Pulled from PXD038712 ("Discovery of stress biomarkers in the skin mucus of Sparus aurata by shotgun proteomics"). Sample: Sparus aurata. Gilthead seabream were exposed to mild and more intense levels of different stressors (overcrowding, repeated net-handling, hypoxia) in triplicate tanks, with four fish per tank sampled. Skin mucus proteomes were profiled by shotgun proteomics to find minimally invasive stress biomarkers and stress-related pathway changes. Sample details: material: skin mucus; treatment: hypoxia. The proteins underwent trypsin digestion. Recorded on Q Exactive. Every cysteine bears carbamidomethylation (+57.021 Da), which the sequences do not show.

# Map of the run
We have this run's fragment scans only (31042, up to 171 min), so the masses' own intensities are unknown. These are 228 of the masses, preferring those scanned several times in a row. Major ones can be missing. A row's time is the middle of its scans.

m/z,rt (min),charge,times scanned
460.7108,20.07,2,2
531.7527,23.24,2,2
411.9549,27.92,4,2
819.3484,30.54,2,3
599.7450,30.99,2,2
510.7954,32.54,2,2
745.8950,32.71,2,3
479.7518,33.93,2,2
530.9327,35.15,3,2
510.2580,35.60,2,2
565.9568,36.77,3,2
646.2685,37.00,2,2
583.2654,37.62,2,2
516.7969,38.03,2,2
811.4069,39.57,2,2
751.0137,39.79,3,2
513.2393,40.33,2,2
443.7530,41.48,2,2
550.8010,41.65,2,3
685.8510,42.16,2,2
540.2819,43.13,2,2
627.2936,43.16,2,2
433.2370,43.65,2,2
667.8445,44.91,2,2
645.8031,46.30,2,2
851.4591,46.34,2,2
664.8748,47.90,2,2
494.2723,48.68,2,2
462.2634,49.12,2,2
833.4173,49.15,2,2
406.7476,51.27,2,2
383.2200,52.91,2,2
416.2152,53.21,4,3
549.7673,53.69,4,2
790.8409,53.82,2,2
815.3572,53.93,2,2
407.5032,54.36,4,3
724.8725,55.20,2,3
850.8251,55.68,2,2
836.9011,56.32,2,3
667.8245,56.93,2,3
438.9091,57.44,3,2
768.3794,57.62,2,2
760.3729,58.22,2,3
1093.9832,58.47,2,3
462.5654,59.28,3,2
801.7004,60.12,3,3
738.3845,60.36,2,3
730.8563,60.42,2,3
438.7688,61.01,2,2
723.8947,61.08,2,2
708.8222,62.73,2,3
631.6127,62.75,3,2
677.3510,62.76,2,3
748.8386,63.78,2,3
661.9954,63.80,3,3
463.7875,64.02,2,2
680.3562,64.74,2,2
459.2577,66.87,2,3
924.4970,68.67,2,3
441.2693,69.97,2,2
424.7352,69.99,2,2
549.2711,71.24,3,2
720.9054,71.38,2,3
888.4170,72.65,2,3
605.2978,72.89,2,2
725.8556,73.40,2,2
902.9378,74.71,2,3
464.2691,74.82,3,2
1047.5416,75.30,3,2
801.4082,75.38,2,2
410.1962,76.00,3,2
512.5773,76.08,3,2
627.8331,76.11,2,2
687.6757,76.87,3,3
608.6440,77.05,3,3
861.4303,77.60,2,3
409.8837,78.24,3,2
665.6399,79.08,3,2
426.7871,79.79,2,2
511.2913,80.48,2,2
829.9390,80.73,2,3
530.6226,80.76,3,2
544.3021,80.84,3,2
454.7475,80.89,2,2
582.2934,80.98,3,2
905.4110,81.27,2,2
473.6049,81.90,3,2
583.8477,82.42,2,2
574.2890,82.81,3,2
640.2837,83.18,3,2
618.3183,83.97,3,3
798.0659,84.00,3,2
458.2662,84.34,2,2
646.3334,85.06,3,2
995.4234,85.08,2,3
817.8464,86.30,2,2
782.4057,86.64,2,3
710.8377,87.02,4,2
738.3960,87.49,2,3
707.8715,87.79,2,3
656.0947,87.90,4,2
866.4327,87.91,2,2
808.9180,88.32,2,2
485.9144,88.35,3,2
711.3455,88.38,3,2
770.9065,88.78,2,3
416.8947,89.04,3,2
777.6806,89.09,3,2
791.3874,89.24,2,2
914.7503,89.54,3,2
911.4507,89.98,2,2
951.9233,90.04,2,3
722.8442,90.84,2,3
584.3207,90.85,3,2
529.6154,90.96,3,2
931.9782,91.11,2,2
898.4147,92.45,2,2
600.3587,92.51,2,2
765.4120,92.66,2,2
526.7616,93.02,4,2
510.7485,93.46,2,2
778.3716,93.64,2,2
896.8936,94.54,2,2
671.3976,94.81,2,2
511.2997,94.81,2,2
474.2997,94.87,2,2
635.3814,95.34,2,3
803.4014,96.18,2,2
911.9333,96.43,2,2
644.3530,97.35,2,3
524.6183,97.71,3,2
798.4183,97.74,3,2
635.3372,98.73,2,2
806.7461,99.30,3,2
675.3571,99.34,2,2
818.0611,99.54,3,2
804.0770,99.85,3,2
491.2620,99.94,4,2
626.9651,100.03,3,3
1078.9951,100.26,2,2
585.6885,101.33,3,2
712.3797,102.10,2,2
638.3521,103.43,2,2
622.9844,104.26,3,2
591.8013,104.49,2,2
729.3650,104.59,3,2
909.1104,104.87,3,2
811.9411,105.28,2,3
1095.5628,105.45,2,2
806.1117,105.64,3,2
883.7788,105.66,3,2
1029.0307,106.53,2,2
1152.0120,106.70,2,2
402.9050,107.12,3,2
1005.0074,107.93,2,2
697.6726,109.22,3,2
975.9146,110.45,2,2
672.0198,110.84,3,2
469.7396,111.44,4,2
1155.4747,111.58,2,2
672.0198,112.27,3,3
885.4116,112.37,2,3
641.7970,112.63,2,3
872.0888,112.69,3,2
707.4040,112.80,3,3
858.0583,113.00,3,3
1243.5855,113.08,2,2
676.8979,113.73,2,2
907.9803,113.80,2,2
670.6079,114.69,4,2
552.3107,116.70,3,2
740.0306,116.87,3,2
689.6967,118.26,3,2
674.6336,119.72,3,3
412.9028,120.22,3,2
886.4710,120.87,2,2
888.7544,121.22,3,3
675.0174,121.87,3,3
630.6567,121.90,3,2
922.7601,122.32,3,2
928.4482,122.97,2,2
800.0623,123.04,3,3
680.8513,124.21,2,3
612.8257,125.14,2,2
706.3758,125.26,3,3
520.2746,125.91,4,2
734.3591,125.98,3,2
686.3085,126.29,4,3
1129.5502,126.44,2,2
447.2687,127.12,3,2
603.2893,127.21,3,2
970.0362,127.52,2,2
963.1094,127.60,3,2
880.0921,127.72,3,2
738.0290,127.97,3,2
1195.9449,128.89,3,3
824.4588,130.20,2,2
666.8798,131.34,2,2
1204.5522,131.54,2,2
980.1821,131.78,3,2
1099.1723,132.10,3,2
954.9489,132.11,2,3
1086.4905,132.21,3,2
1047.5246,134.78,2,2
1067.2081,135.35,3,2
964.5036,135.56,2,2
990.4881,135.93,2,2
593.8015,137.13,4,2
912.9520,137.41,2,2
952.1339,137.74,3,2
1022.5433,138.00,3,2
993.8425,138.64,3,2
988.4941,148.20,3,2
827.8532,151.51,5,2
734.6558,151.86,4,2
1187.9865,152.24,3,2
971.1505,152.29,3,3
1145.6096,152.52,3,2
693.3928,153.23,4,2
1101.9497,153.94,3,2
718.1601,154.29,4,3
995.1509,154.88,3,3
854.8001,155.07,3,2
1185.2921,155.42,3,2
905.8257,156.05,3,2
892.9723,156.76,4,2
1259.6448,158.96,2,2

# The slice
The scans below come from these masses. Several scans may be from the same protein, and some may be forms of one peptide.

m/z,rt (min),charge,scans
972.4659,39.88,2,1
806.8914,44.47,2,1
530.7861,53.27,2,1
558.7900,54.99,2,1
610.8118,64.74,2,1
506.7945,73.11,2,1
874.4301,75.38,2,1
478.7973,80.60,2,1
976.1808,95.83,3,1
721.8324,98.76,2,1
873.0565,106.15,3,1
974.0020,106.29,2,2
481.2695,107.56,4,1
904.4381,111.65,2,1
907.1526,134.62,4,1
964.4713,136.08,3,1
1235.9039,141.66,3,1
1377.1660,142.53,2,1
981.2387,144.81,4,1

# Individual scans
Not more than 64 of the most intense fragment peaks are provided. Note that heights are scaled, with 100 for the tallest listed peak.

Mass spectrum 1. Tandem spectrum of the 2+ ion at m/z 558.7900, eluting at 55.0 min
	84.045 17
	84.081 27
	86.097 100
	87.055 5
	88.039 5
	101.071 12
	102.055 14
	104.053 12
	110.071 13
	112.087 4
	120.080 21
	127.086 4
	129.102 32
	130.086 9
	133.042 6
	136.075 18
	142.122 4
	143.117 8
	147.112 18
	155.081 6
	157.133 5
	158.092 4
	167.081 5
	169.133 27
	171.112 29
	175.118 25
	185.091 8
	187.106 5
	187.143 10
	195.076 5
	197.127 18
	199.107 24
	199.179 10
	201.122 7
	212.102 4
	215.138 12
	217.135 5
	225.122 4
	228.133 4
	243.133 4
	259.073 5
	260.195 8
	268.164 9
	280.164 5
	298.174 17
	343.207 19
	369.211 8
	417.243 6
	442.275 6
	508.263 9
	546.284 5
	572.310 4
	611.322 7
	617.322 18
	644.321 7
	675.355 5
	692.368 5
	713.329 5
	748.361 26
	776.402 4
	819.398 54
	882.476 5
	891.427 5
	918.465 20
Peak assignments: y1 +R at 175.118; y3 +IE at 417.243; y4 +E at 546.284; y5 +A at 617.322; y6 +M at 748.361; y7 +A at 819.398; y8 +V at 918.465; y9++ +P at 508.263; b2 +TP at 199.107; b3 +V at 298.174; b4 +A at 369.211; y1-NH3 at 158.092; b3-H2O at 280.164; a2 at 171.112; int. PV-CO at 169.133; int. PV at 197.127; int. EI-CO at 215.138; int. EI-H2O at 225.122; int. EI at 243.133; int. PVA at 268.164; imm(E-H2O) at 84.045; imm(L/I) at 86.097; imm(E) at 102.055; imm(M) at 104.053; imm(R-NH3) at 112.087
Best candidate: TPVAMAEIER (confidence 99%)
Source protein: Coiled-coil and C2 domain-containing protein 1B (CC2D1A, A0A671TIV2)

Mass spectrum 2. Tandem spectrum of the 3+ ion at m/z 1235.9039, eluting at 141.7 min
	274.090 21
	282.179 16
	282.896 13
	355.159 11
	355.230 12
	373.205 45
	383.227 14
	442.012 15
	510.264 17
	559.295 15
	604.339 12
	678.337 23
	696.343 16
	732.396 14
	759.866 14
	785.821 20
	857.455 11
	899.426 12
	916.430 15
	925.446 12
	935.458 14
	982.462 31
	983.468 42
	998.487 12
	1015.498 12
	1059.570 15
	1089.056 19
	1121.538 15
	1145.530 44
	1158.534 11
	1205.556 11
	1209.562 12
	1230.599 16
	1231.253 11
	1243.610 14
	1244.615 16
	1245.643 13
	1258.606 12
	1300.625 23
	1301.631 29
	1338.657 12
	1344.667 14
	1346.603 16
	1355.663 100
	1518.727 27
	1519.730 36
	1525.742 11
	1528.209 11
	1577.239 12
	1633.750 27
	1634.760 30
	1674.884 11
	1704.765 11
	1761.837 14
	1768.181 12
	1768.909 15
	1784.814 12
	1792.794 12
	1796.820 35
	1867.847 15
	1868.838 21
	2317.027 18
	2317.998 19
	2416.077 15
Peak assignments: y3 +PEK at 373.205; y4 +H at 510.264; y5 +W at 696.343; y7 +TQ at 925.446; y8 +G at 982.462; y9 +Y at 1145.530; y10 +I at 1258.606; y11 +P at 1355.663; y11++ at 678.337; y12 +Y at 1518.727; y12++ at 759.866; y13 +D at 1633.750; y14 +Y at 1796.820; y15 +A at 1867.847; b9 at 916.430; b10 +V at 1015.498; b3-H2O at 282.179; b4-H2O at 383.227; y12 isotope at 1519.730; y13 isotope at 1634.760; y15 isotope at 1868.838
Best candidate: VLSTNTDGQVEFVSTMEAYDYPIYGTQWHPEK (confidence 90%)
Source protein: folate gamma-glutamyl hydrolase (GGH, A0A671XSR7)

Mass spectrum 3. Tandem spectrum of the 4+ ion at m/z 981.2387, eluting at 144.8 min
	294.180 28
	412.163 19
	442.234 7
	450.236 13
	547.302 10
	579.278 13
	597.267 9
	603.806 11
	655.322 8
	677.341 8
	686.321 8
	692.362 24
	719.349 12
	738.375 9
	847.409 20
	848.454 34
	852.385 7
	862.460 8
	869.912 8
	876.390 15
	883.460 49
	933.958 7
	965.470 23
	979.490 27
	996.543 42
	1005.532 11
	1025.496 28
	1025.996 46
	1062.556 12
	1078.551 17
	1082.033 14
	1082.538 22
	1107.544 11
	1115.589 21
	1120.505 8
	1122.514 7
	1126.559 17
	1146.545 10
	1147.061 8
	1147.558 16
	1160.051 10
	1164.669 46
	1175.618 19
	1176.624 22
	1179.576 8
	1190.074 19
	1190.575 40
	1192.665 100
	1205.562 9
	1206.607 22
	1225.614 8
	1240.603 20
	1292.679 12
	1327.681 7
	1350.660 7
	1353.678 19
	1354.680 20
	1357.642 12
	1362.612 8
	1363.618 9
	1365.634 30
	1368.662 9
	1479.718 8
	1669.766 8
Peak assignments: y4 at 450.236; y5 +E at 579.278; y6 +L at 692.362; y8 +GV at 848.454; y9 +M at 979.490; y10 +F at 1126.559; y11 +N at 1240.603; y12 +Q at 1368.662; y22++ at 1160.051; y26++ at 1365.634; b9 at 883.460; b9++ at 442.234; b10 +L at 996.543; b11++ +P at 547.302; b12 +V at 1192.665; y12-H2O at 1350.660; a12 at 1164.669; int. PVP at 294.180; int. PPGC at 412.163
Best candidate: AGRPVSLSDLPVPPGCPPLQGSEGGQQNFMGVLETAMK (confidence 90%)
Source protein: Coiled-coil and C2 domain-containing protein 1B (CC2D1A, A0A671TIV2)

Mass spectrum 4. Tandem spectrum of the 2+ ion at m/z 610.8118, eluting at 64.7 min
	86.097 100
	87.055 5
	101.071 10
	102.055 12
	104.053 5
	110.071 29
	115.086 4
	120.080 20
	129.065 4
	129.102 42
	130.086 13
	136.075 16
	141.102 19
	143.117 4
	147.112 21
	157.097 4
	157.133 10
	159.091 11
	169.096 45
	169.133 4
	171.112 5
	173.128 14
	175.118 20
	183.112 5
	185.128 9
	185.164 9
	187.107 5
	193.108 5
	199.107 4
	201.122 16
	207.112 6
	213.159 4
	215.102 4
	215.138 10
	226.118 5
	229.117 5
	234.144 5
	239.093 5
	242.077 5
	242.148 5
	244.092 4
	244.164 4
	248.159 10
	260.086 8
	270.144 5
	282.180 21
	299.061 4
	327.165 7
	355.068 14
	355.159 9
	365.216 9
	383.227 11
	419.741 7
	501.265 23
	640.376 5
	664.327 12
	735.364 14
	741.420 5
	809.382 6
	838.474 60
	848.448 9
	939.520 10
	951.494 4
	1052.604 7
Peak assignments: y1 +K at 147.112; y5 at 501.265; y6 +Y at 664.327; y7 +A at 735.364; y8 +L at 848.448; b3 +GDS at 260.086; y1-H2O at 129.102; y1-NH3 at 130.086; b3-H2O at 242.077; b4-H2O at 355.159; int. PAG at 226.118; imm(L/I) at 86.097; imm(E) at 102.055; imm(Y) at 136.075
Best candidate: GDSLLAYPAGEK (confidence 99%)
Source protein: RNA helicase (MOV10, A0A671X2L5)

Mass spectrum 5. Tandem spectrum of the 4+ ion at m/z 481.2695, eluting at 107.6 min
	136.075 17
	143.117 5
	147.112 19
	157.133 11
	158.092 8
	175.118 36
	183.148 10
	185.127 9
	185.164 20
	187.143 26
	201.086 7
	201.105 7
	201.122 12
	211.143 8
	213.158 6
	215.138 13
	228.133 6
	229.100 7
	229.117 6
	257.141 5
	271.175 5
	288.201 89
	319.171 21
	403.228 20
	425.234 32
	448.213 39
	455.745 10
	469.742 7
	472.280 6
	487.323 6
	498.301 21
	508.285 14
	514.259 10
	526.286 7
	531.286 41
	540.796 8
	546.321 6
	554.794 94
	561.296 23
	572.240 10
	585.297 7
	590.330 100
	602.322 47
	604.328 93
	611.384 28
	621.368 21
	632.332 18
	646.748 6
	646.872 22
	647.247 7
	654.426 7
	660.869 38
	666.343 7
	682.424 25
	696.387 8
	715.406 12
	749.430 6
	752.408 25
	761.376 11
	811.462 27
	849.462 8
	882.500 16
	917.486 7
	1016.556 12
Peak assignments: y1 +R at 175.118; y2 +I at 288.201; y3 +D at 403.228; y4 +Q at 531.286; y5 +A at 602.322; y6 +L at 715.406; b5 at 572.240; b8++ +RPI at 469.742; b9++ +I at 526.286; b10++ +G at 554.794; b11++ +V at 604.328; b12++ +L at 660.869; b13++ +A at 696.387; y1-NH3 at 158.092; y2-NH3 at 271.175; y4-NH3 at 514.259; y4-H2O++ at 257.141; y5-NH3 at 585.297; int. LA-CO at 157.133; int. PI-CO at 183.148; int. LA at 185.127; int. VL-CO at 185.164; int. DI-CO at 201.122; int. PI at 211.143; int. VL at 213.158; int. DI at 229.117
Best candidate: ADRNDRPIIGVLAQDIR (confidence 99%)
Source protein: folate gamma-glutamyl hydrolase (GGH, A0A671XSR7)

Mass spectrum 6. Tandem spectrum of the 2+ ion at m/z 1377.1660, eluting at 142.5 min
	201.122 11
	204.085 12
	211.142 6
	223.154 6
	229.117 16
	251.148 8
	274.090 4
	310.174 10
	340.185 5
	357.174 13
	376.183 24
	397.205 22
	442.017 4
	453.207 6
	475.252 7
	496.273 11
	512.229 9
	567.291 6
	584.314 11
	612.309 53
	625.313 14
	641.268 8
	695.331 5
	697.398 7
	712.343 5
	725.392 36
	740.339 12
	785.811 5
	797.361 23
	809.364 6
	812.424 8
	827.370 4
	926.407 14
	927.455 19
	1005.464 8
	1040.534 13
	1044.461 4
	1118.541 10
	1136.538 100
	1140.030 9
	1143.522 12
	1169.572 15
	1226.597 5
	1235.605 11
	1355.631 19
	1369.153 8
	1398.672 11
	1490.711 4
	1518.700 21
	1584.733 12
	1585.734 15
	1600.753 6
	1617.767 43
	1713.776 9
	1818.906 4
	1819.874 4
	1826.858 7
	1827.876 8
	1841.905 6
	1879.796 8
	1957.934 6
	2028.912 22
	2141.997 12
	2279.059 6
Peak assignments: y2 +YK at 310.174; y3 +S at 397.205; y4 +V at 496.273; y5 +E at 625.313; y6 +D at 740.339; y7 +G at 797.361; y8 +E at 926.407; y10 +PI at 1136.538; y11 +V at 1235.605; y12 +Y at 1398.672; y14 +GE at 1584.733; y15 +E at 1713.776; y16 +I at 1826.858; y18 +SD at 2028.912; y19 +I at 2141.997; y20 +H at 2279.059; y20++ at 1140.030; b2 +DI at 229.117; b3 +F at 376.183; b4 +V at 475.252; b5 +H at 612.309; b6 +I at 725.392; b7 +S at 812.424; b8 +D at 927.455; b9 +I at 1040.534; b10 +E at 1169.572; b11 +G at 1226.597; b12 +E at 1355.631; b13 +Y at 1518.700; b14 +V at 1617.767; a2 at 201.122; a5 at 584.314; a6 at 697.398; a13 at 1490.711; int. PI at 211.142; int. HI-CO at 223.154; int. HI at 251.148; int. PIE at 340.185; int. HISD at 453.207; int. PIEGD at 512.229; int. PIEGDE at 641.268; y14 isotope at 1585.734; y16 isotope at 1827.876
Best candidate: DIFVHISDIEGEYVPIEGDEVSYK (confidence 99%)
Source protein: Calcium regulated heat stable protein 1 (carhsp1, A0A671XST8)

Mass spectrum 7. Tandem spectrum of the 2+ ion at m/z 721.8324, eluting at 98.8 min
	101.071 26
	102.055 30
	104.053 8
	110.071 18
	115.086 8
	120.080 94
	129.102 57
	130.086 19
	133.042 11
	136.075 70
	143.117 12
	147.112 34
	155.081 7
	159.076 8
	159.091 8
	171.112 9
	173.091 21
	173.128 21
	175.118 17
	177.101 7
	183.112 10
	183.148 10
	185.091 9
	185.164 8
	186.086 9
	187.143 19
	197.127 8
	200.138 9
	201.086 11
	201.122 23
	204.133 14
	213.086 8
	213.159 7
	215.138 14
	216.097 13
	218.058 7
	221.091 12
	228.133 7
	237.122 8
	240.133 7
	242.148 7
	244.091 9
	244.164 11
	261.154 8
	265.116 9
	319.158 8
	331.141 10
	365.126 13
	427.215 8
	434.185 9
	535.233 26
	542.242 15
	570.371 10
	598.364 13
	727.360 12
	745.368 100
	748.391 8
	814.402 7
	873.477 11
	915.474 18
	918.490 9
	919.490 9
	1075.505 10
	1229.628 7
Peak assignments: y1 +K at 147.112; y2 +G at 204.133; y3 +D at 319.158; y4 +D at 434.185; y5 +T at 535.233; y7 +PI at 745.368; y9 +GI at 915.474; y10 +C at 1075.505; b2 +YG at 221.091; y1-H2O at 129.102; y1-NH3 at 130.086; y7-H2O at 727.360; int. GI-CO at 143.117; int. GI at 171.112; int. IT-CO at 187.143; int. IT-H2O at 197.127; int. IT at 215.138; int. CG at 218.058; int. CGI at 331.141; int. GFC at 365.126; int. PITD at 427.215; int. PITDD at 542.242; imm(F) at 120.080; imm(C(cam)) at 133.042; imm(Y) at 136.075
Best candidate: YGFCGIPITDDGK (confidence 99%)
Source protein: Inosine-5'-monophosphate dehydrogenase (IMPDH2, A0A671YW46)

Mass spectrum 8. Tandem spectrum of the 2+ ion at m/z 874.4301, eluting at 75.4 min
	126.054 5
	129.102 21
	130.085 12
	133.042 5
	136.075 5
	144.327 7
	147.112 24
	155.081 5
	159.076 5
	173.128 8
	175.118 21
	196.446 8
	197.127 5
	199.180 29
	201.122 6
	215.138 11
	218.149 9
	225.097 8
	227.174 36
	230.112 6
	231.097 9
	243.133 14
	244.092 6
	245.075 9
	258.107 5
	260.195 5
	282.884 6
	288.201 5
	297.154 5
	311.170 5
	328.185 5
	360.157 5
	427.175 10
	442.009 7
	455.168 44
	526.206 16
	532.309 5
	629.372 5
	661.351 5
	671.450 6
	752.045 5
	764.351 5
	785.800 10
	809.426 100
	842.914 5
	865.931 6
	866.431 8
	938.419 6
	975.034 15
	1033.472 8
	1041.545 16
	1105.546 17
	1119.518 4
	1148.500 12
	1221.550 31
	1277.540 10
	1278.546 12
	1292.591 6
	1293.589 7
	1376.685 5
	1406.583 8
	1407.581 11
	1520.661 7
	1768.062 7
Peak assignments: nothing assigned
Best candidate: unassigned

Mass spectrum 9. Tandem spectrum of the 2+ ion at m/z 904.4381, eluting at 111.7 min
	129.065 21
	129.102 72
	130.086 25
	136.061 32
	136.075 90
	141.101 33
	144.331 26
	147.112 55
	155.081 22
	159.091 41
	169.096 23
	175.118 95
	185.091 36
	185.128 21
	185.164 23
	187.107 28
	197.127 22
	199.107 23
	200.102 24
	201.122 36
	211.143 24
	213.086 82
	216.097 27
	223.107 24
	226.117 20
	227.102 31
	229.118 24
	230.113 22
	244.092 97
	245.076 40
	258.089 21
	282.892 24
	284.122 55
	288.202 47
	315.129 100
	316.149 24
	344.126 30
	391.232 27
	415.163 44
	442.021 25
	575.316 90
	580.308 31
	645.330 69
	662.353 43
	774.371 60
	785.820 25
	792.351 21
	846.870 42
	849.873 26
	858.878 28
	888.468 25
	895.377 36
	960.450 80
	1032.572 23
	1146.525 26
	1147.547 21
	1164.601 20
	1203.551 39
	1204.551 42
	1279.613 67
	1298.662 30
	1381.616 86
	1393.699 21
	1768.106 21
Peak assignments: y1 +K at 147.112; y3 +PF at 391.232; y5 +PS at 575.316; y12 at 1279.613; b2 +AP at 169.096; b3 +D at 284.122; b4 +M at 415.163; y1-H2O at 129.102; y1-NH3 at 130.086; a2 at 141.101
Best candidate: APDMIDSTSNSLPSPFK via the M+1 peak (confidence 98%)
Source protein: Ankyrin repeat and KH domain containing 1 (ANKHD1, A0A671UQ83)

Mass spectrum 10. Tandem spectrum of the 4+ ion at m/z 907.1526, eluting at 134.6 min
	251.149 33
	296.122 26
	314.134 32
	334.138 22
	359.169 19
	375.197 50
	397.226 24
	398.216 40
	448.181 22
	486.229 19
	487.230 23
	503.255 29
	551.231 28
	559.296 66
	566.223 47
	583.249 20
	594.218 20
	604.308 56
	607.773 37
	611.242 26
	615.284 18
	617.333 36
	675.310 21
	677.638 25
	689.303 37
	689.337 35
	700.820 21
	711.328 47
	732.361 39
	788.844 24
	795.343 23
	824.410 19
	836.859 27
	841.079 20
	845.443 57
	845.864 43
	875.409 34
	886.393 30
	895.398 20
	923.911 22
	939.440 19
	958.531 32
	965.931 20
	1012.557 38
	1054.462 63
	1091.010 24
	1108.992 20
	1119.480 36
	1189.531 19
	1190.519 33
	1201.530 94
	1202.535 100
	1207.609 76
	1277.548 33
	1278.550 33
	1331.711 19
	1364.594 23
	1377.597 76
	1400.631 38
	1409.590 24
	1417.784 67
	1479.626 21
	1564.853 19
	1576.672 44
Peak assignments: nothing assigned
Best candidate: unidentified
Seems to contain ions of: FADNYFDDISDQFSK, 2+, precursor 906.39. Ions: b3 at 334.138; b4 at 448.181; b5 at 611.242; y6 at 711.328; y7 at 824.410; y8 at 939.440; y9 at 1054.462; y10 at 1201.530; y11 at 1364.594

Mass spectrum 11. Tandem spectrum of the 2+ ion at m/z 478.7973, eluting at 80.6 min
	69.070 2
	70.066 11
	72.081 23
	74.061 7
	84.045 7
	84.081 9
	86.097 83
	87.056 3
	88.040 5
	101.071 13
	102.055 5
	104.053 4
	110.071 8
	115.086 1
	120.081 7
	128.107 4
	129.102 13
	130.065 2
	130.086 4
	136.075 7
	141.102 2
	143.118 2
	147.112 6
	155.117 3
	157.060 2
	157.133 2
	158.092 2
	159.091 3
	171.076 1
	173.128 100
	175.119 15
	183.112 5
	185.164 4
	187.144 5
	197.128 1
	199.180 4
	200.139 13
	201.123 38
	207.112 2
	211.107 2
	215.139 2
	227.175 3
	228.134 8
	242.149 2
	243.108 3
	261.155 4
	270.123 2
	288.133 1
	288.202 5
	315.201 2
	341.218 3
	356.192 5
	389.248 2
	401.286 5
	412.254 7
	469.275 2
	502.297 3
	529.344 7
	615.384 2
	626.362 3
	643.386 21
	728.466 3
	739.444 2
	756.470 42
Peak assignments: y1 +R at 175.119; y2 +L at 288.202; y3 +L at 401.286; y5 +AG at 529.344; y8 +AGV at 756.470; b2 +TV at 201.123; y1-NH3 at 158.092; y8-NH3 at 739.444; b2-H2O at 183.112; a1 at 74.061; a2 at 173.128; int. LL-CO at 199.180; int. LL at 227.175; int. VAG at 228.134; int. AGL at 242.149; int. VAGL at 341.218; imm(V) at 72.081; imm(L/I) at 86.097
Best candidate: TVAGVAGLLR (confidence 99%)
Source protein: Sentrin-specific protease 2-like (senp2, A0A671YIL2)

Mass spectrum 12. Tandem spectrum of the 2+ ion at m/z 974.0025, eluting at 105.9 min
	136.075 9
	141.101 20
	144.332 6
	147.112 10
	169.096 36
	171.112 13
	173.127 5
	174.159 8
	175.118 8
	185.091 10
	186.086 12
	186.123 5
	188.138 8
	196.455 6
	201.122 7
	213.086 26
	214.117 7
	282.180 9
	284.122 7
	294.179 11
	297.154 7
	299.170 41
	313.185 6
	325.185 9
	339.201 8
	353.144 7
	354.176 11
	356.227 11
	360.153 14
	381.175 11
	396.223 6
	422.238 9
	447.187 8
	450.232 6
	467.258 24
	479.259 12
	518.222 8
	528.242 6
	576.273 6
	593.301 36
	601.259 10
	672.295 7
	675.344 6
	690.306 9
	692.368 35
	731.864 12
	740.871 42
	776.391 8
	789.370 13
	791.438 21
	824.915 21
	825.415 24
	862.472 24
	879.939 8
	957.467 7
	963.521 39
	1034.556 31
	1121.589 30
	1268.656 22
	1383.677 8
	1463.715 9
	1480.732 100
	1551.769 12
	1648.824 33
Peak assignments: y1 +K at 147.112; y2 +F at 294.179; y3 +Q at 422.238; y4 +G at 479.259; y5 +N at 593.301; y6 +V at 692.368; y7 +V at 791.438; y8 +A at 862.472; y9 +T at 963.521; y10 +A at 1034.556; y11 +S at 1121.589; y12 +F at 1268.656; y13 +D at 1383.677; y14 +P at 1480.732; y14++ at 740.871; y15 +A at 1551.769; y15++ at 776.391; y16 +P at 1648.824; y16++ at 824.915; b2 +IG at 171.112; b3 +Q at 299.170; b4 +P at 396.223; b5 +A at 467.258; y5-NH3 at 576.273; y6-NH3 at 675.344; y14-NH3 at 1463.715; y14-H2O++ at 731.864; y17-H2O++ at 879.939; b5-NH3 at 450.232; int. PA-CO at 141.101; int. PA at 169.096; int. PD-CO at 185.091; int. GQ at 186.086; int. VN-CO at 186.123; int. PD at 213.086; int. VN at 214.117; int. APD at 284.122; int. QPA at 297.154; int. VVN at 313.185; int. GQPA at 354.176; int. PDF at 360.153; int. PAPD at 381.175; int. PDFS at 447.187; int. PDFSA at 518.222; int. PAPDF at 528.242; y16++ isotope at 825.415
Best candidate: IGQPAPDFSATAVVNGQFK (confidence 99%)
Source protein: Peroxiredoxin-1 (prdx2, A0A671XQC7)

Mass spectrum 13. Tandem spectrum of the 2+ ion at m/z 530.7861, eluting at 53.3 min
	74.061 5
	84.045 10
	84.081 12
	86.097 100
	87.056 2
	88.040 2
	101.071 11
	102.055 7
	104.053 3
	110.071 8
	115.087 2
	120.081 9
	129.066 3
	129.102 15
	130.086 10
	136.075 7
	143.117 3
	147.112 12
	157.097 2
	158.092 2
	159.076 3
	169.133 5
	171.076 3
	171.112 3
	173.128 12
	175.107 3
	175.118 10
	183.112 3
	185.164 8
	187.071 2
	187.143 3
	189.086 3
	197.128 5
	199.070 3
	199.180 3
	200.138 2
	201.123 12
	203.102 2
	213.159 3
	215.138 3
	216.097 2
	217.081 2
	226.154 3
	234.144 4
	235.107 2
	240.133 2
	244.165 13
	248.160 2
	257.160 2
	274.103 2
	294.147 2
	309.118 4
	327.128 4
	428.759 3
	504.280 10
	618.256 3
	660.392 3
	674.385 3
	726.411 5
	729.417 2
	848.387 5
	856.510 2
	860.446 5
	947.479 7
Peak assignments: y1 +K at 147.112; y2 +P at 244.165; y4 +PY at 504.280; y6 +GL at 674.385; y8 +GE at 860.446; y9 +S at 947.479; b2 +IS at 201.123; y1-H2O at 129.102; y1-NH3 at 130.086; y2-H2O at 226.154; b2-H2O at 183.112; b3-H2O at 240.133; a2 at 173.128; int. GL-CO at 143.117; int. GE-CO at 159.076; int. GL at 171.112; int. GE at 187.071; int. SGE at 274.103; imm(E-H2O) at 84.045; imm(K-NH3) at 84.081; imm(L/I) at 86.097; imm(E) at 102.055; imm(Y) at 136.075
Best candidate: ISGEGLPYPK (confidence 99%)
Source protein: DnaJ heat shock protein family (Hsp40) member B1b (dnajb1b, A0A671WZC5)

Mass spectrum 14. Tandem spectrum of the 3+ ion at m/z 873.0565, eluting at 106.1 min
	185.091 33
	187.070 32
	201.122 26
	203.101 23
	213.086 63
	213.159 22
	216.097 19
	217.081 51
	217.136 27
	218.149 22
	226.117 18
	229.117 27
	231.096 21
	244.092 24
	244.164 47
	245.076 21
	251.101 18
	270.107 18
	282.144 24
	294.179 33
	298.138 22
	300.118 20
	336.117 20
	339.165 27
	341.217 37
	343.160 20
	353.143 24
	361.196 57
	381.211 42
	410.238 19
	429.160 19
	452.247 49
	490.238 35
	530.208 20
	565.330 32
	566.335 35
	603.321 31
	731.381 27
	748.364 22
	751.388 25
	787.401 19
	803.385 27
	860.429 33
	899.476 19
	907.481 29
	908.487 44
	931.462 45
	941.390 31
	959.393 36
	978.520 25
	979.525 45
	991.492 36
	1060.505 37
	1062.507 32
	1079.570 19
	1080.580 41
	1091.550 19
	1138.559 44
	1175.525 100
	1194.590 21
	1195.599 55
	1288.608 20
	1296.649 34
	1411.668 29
Peak assignments: y2 +WR at 361.196; y3 +E at 490.238; y4 +L at 603.321; y5 +Q at 731.381; y6 +E at 860.429; y7 +A at 931.462; y8 +E at 1060.505; y9 +D at 1175.525; y10 +I at 1288.608; b10 at 959.393; b10-H2O at 941.390; int. PDG at 270.107; int. SEPD at 429.160
Best candidate: QAGAGQTESEPDGTIDEAEQLEWR (confidence 90%)
Source protein: Perilipin (plin3, A0A671XBN6)

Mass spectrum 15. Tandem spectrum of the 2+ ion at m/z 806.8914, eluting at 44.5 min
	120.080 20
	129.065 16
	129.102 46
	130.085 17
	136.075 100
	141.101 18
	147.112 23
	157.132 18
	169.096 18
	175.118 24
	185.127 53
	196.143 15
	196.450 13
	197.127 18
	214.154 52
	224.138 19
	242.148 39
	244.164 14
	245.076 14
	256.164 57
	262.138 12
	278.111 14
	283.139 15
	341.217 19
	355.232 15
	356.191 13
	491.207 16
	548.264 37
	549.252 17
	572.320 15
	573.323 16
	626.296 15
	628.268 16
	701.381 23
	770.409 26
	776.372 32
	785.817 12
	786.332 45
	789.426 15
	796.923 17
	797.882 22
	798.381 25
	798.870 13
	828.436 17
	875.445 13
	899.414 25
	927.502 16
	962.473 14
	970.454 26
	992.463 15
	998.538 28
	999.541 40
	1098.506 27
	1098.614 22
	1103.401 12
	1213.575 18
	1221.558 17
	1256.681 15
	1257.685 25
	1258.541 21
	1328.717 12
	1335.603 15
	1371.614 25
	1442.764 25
Peak assignments: y1 +K at 147.112; y2 +D at 262.138; y4 +ND at 491.207; y5 +H at 628.268; y7 +GT at 786.332; y8 +I at 899.414; y9 +A at 970.454; y11 +GA at 1098.506; y12 +C at 1258.541; y13 +L at 1371.614; b2 +QL at 242.148; b3 +L at 355.232; y1-H2O at 129.102; y1-NH3 at 130.085; b2-H2O at 224.138; b6-NH3 at 626.296; a2 at 214.154; precursor-H2O++ at 797.882; int. AAI at 256.164; precursor-H2O++ isotope at 798.381
Best candidate: QLLCGAAIGTHNDDK (confidence 99%)
Source protein: Inosine-5'-monophosphate dehydrogenase (IMPDH2, A0A671YW46)

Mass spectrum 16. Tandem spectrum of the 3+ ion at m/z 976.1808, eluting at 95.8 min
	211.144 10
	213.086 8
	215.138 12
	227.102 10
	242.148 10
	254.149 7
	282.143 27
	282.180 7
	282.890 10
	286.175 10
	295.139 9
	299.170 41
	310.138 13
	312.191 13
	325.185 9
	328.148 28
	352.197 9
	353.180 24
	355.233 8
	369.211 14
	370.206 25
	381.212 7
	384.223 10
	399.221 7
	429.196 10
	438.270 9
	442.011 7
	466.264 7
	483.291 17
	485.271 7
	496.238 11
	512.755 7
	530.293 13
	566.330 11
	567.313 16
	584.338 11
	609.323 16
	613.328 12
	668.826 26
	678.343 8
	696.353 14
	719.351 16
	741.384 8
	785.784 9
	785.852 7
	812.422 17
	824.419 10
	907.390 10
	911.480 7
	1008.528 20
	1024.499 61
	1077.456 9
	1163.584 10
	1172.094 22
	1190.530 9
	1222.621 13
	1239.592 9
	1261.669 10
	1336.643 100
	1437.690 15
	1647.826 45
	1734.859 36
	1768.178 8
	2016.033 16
Peak assignments: y5 at 613.328; y6 +Q at 741.384; y7 +A at 812.422; y9 +PD at 1024.499; y9++ at 512.755; y11 +SQ at 1239.592; y12 +P at 1336.643; y12++ at 668.826; y13 +T at 1437.690; y13++ at 719.351; y15 +PL at 1647.826; y15++ at 824.419; y16 +S at 1734.859; y19 +PAI at 2016.033; y22++ +PET at 1172.094; y23++ +T at 1222.621; b3 +QAV at 299.170; b4 +A at 370.206; b5 +I at 483.291; b6 +T at 584.338; b9 +PET at 911.480; b10 +P at 1008.528; y22-NH3++ at 1163.584; b3-NH3 at 282.143; b4-H2O at 352.197; b4-NH3 at 353.180; b5-NH3 at 466.264; b6-H2O at 566.330; b6-NH3 at 567.313; b13-H2O at 1261.669; int. PL at 211.144; int. PD at 213.086; int. IT at 215.138; int. PE at 227.102; int. AVA at 242.148; int. PAI at 282.180; int. AIT at 286.175; int. TPE-H2O at 310.138; int. ITP at 312.191; int. TPE at 328.148; int. AVAI at 355.233; int. PAIS at 369.211; int. SPLT at 399.221; int. TPET at 429.196; int. PETPA at 496.238; int. PETPAI at 609.323
Best candidate: QAVAITPETPAISPLTPSQPDAQHSELK (confidence 99%)
Source protein: Coiled-coil and C2 domain-containing protein 1B (CC2D1A, A0A671TIV2)

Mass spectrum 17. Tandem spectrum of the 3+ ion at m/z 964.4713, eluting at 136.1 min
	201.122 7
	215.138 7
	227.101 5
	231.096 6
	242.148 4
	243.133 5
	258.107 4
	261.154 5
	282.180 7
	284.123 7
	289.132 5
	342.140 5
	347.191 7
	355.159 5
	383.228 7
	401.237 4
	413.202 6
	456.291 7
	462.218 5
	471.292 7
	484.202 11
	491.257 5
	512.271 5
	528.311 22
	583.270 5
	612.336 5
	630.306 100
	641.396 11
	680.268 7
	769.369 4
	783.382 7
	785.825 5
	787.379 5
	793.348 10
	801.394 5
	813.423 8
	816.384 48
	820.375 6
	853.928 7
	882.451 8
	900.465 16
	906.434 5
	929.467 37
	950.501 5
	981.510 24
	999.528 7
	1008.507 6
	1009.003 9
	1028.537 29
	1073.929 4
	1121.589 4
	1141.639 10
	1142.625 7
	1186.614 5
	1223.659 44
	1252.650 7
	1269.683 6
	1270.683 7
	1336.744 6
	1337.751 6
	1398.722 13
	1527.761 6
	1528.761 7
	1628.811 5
Peak assignments: nothing assigned
Best candidate: no reliable match
Seems to contain ions of: VSLTEEQLVLWPADAEK, 2+, precursor 964.50. Ions: y3 at 347.191; b4 at 401.237; y4 at 462.218; y6 at 630.306; b7 at 787.379; y7 at 816.384; b8 at 900.465; y8 at 929.467; y9 at 1028.537; y11 at 1269.683; y12 at 1398.722; y13 at 1527.761; y14 at 1628.811

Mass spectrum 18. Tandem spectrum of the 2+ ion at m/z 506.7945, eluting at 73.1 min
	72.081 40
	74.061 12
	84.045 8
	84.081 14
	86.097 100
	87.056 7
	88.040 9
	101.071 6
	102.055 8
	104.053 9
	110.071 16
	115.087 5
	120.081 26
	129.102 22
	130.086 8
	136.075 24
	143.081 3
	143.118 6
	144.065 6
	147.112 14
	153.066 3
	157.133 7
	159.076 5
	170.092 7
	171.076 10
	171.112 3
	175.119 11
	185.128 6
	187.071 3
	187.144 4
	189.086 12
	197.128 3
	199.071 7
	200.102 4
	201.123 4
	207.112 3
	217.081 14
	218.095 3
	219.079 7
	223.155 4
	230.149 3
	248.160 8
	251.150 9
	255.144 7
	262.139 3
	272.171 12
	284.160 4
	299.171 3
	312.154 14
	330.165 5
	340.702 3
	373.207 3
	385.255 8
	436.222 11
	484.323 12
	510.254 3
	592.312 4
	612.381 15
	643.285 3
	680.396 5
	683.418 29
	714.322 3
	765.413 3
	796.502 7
Peak assignments: y1 +R at 175.119; y2 +P at 272.171; y3 +L at 385.255; y4 +V at 484.323; y5 +Q at 612.381; y6 +A at 683.418; y7 +I at 796.502; b2 +DT at 217.081; b3 +I at 330.165; y2-NH3 at 255.144; b2-H2O at 199.071; b3-H2O at 312.154; a1 at 88.040; a2 at 189.086; int. IA-CO at 157.133; int. IA at 185.128; int. AQ at 200.102; int. AQV at 299.171; imm(V) at 72.081; imm(T) at 74.061; imm(Q-NH3) at 84.045; imm(L/I) at 86.097; imm(Q) at 101.071
Best candidate: DTIAQVLPR (confidence 99%)
Source protein: DnaJ heat shock protein family (Hsp40) member B1b (dnajb1b, A0A671WZC5)

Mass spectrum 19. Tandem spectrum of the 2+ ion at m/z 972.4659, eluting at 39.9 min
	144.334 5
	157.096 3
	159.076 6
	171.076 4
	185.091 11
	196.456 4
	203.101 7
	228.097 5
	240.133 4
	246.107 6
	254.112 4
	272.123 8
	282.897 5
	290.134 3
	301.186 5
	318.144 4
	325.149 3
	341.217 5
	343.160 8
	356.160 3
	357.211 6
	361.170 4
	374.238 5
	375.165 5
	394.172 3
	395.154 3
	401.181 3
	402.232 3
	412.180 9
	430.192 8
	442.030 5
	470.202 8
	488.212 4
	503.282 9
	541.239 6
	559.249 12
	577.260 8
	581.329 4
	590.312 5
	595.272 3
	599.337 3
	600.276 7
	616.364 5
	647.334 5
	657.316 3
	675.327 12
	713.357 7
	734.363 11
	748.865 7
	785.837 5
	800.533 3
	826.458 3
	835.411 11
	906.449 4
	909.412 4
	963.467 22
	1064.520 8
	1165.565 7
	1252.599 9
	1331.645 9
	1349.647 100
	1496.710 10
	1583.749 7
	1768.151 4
Peak assignments: y3 +GPK at 301.186; y4 +T at 402.232; y5 +T at 503.282; y6 +S at 590.312; y7 +G at 647.334; y8 +S at 734.363; y9 +T at 835.411; y10 +A at 906.449; y11 +G at 963.467; y12 +T at 1064.520; y13 +T at 1165.565; y14 +S at 1252.599; y15 +P at 1349.647; y15++ at 675.327; y16 +F at 1496.710; y16++ at 748.865; y17 +S at 1583.749; b2 +TT at 203.101; b3 +S at 290.134; b4 +A at 361.170; b6 +SF at 595.272; y15-H2O at 1331.645; b2-H2O at 185.091; b3-H2O at 272.123; b4-H2O at 343.160; b5-H2O at 430.192; b6-H2O at 577.260; int. SA at 159.076; int. SAS-H2O at 228.097; int. SAS at 246.107
Best candidate: TTSASFPSTTGATSGSTTGPK (confidence 99%)
Source protein: Ankyrin repeat and KH domain containing 1 (ANKHD1, A0A671UQ83)

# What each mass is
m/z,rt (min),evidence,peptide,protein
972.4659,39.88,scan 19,TTSASFPSTTGATSGSTTGPK,ANKHD1
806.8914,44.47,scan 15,QLLCGAAIGTHNDDK,IMPDH2
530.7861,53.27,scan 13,ISGEGLPYPK,dnajb1b
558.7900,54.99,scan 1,TPVAMAEIER,CC2D1A
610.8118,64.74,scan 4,GDSLLAYPAGEK,MOV10
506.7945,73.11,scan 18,DTIAQVLPR,dnajb1b
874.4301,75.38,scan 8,unknown,-
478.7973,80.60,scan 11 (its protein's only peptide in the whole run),TVAGVAGLLR,senp2 (rests on one peptide)
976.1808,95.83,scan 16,QAVAITPETPAISPLTPSQPDAQHSELK,CC2D1A
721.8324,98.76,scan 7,YGFCGIPITDDGK,IMPDH2
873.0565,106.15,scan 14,QAGAGQTESEPDGTIDEAEQLEWR,plin3
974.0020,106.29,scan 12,IGQPAPDFSATAVVNGQFK,prdx2
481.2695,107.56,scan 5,ADRNDRPIIGVLAQDIR,GGH
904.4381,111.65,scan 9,APDMIDSTSNSLPSPFK via the M+1 peak,ANKHD1
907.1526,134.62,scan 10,unknown,-
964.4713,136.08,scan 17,unknown,-
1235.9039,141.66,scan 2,VLSTNTDGQVEFVSTMEAYDYPIYGTQWHPEK,GGH
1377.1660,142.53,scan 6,DIFVHISDIEGEYVPIEGDEVSYK,carhsp1
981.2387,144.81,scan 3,AGRPVSLSDLPVPPGCPPLQGSEGGQQNFMGVLETAMK,CC2D1A

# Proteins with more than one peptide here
- Scans 1, 3 and 16: 3 peptides of Coiled-coil and C2 domain-containing protein 1B (CC2D1A, A0A671TIV2). These scans cover residues 66-75, 263-290 and 435-472 of its 995 residues.
- Scans 2 and 5: 2 peptides of folate gamma-glutamyl hydrolase (GGH, A0A671XSR7). These scans cover residues 20-36 and 206-237 of its 306 residues.
- Scans 7 and 15: 2 peptides of Inosine-5'-monophosphate dehydrogenase (IMPDH2, A0A671YW46). These scans cover residues 166-178 and 272-286 of its 543 residues.
- Scans 9 and 19: 2 peptides of Ankyrin repeat and KH domain containing 1 (ANKHD1, A0A671UQ83). These scans cover residues 1540-1556 and 1680-1700 of its 2317 residues.
- Scans 13 and 18: 2 peptides of DnaJ heat shock protein family (Hsp40) member B1b (dnajb1b, A0A671WZC5). These scans cover residues 305-314 and 340-348 of its 349 residues.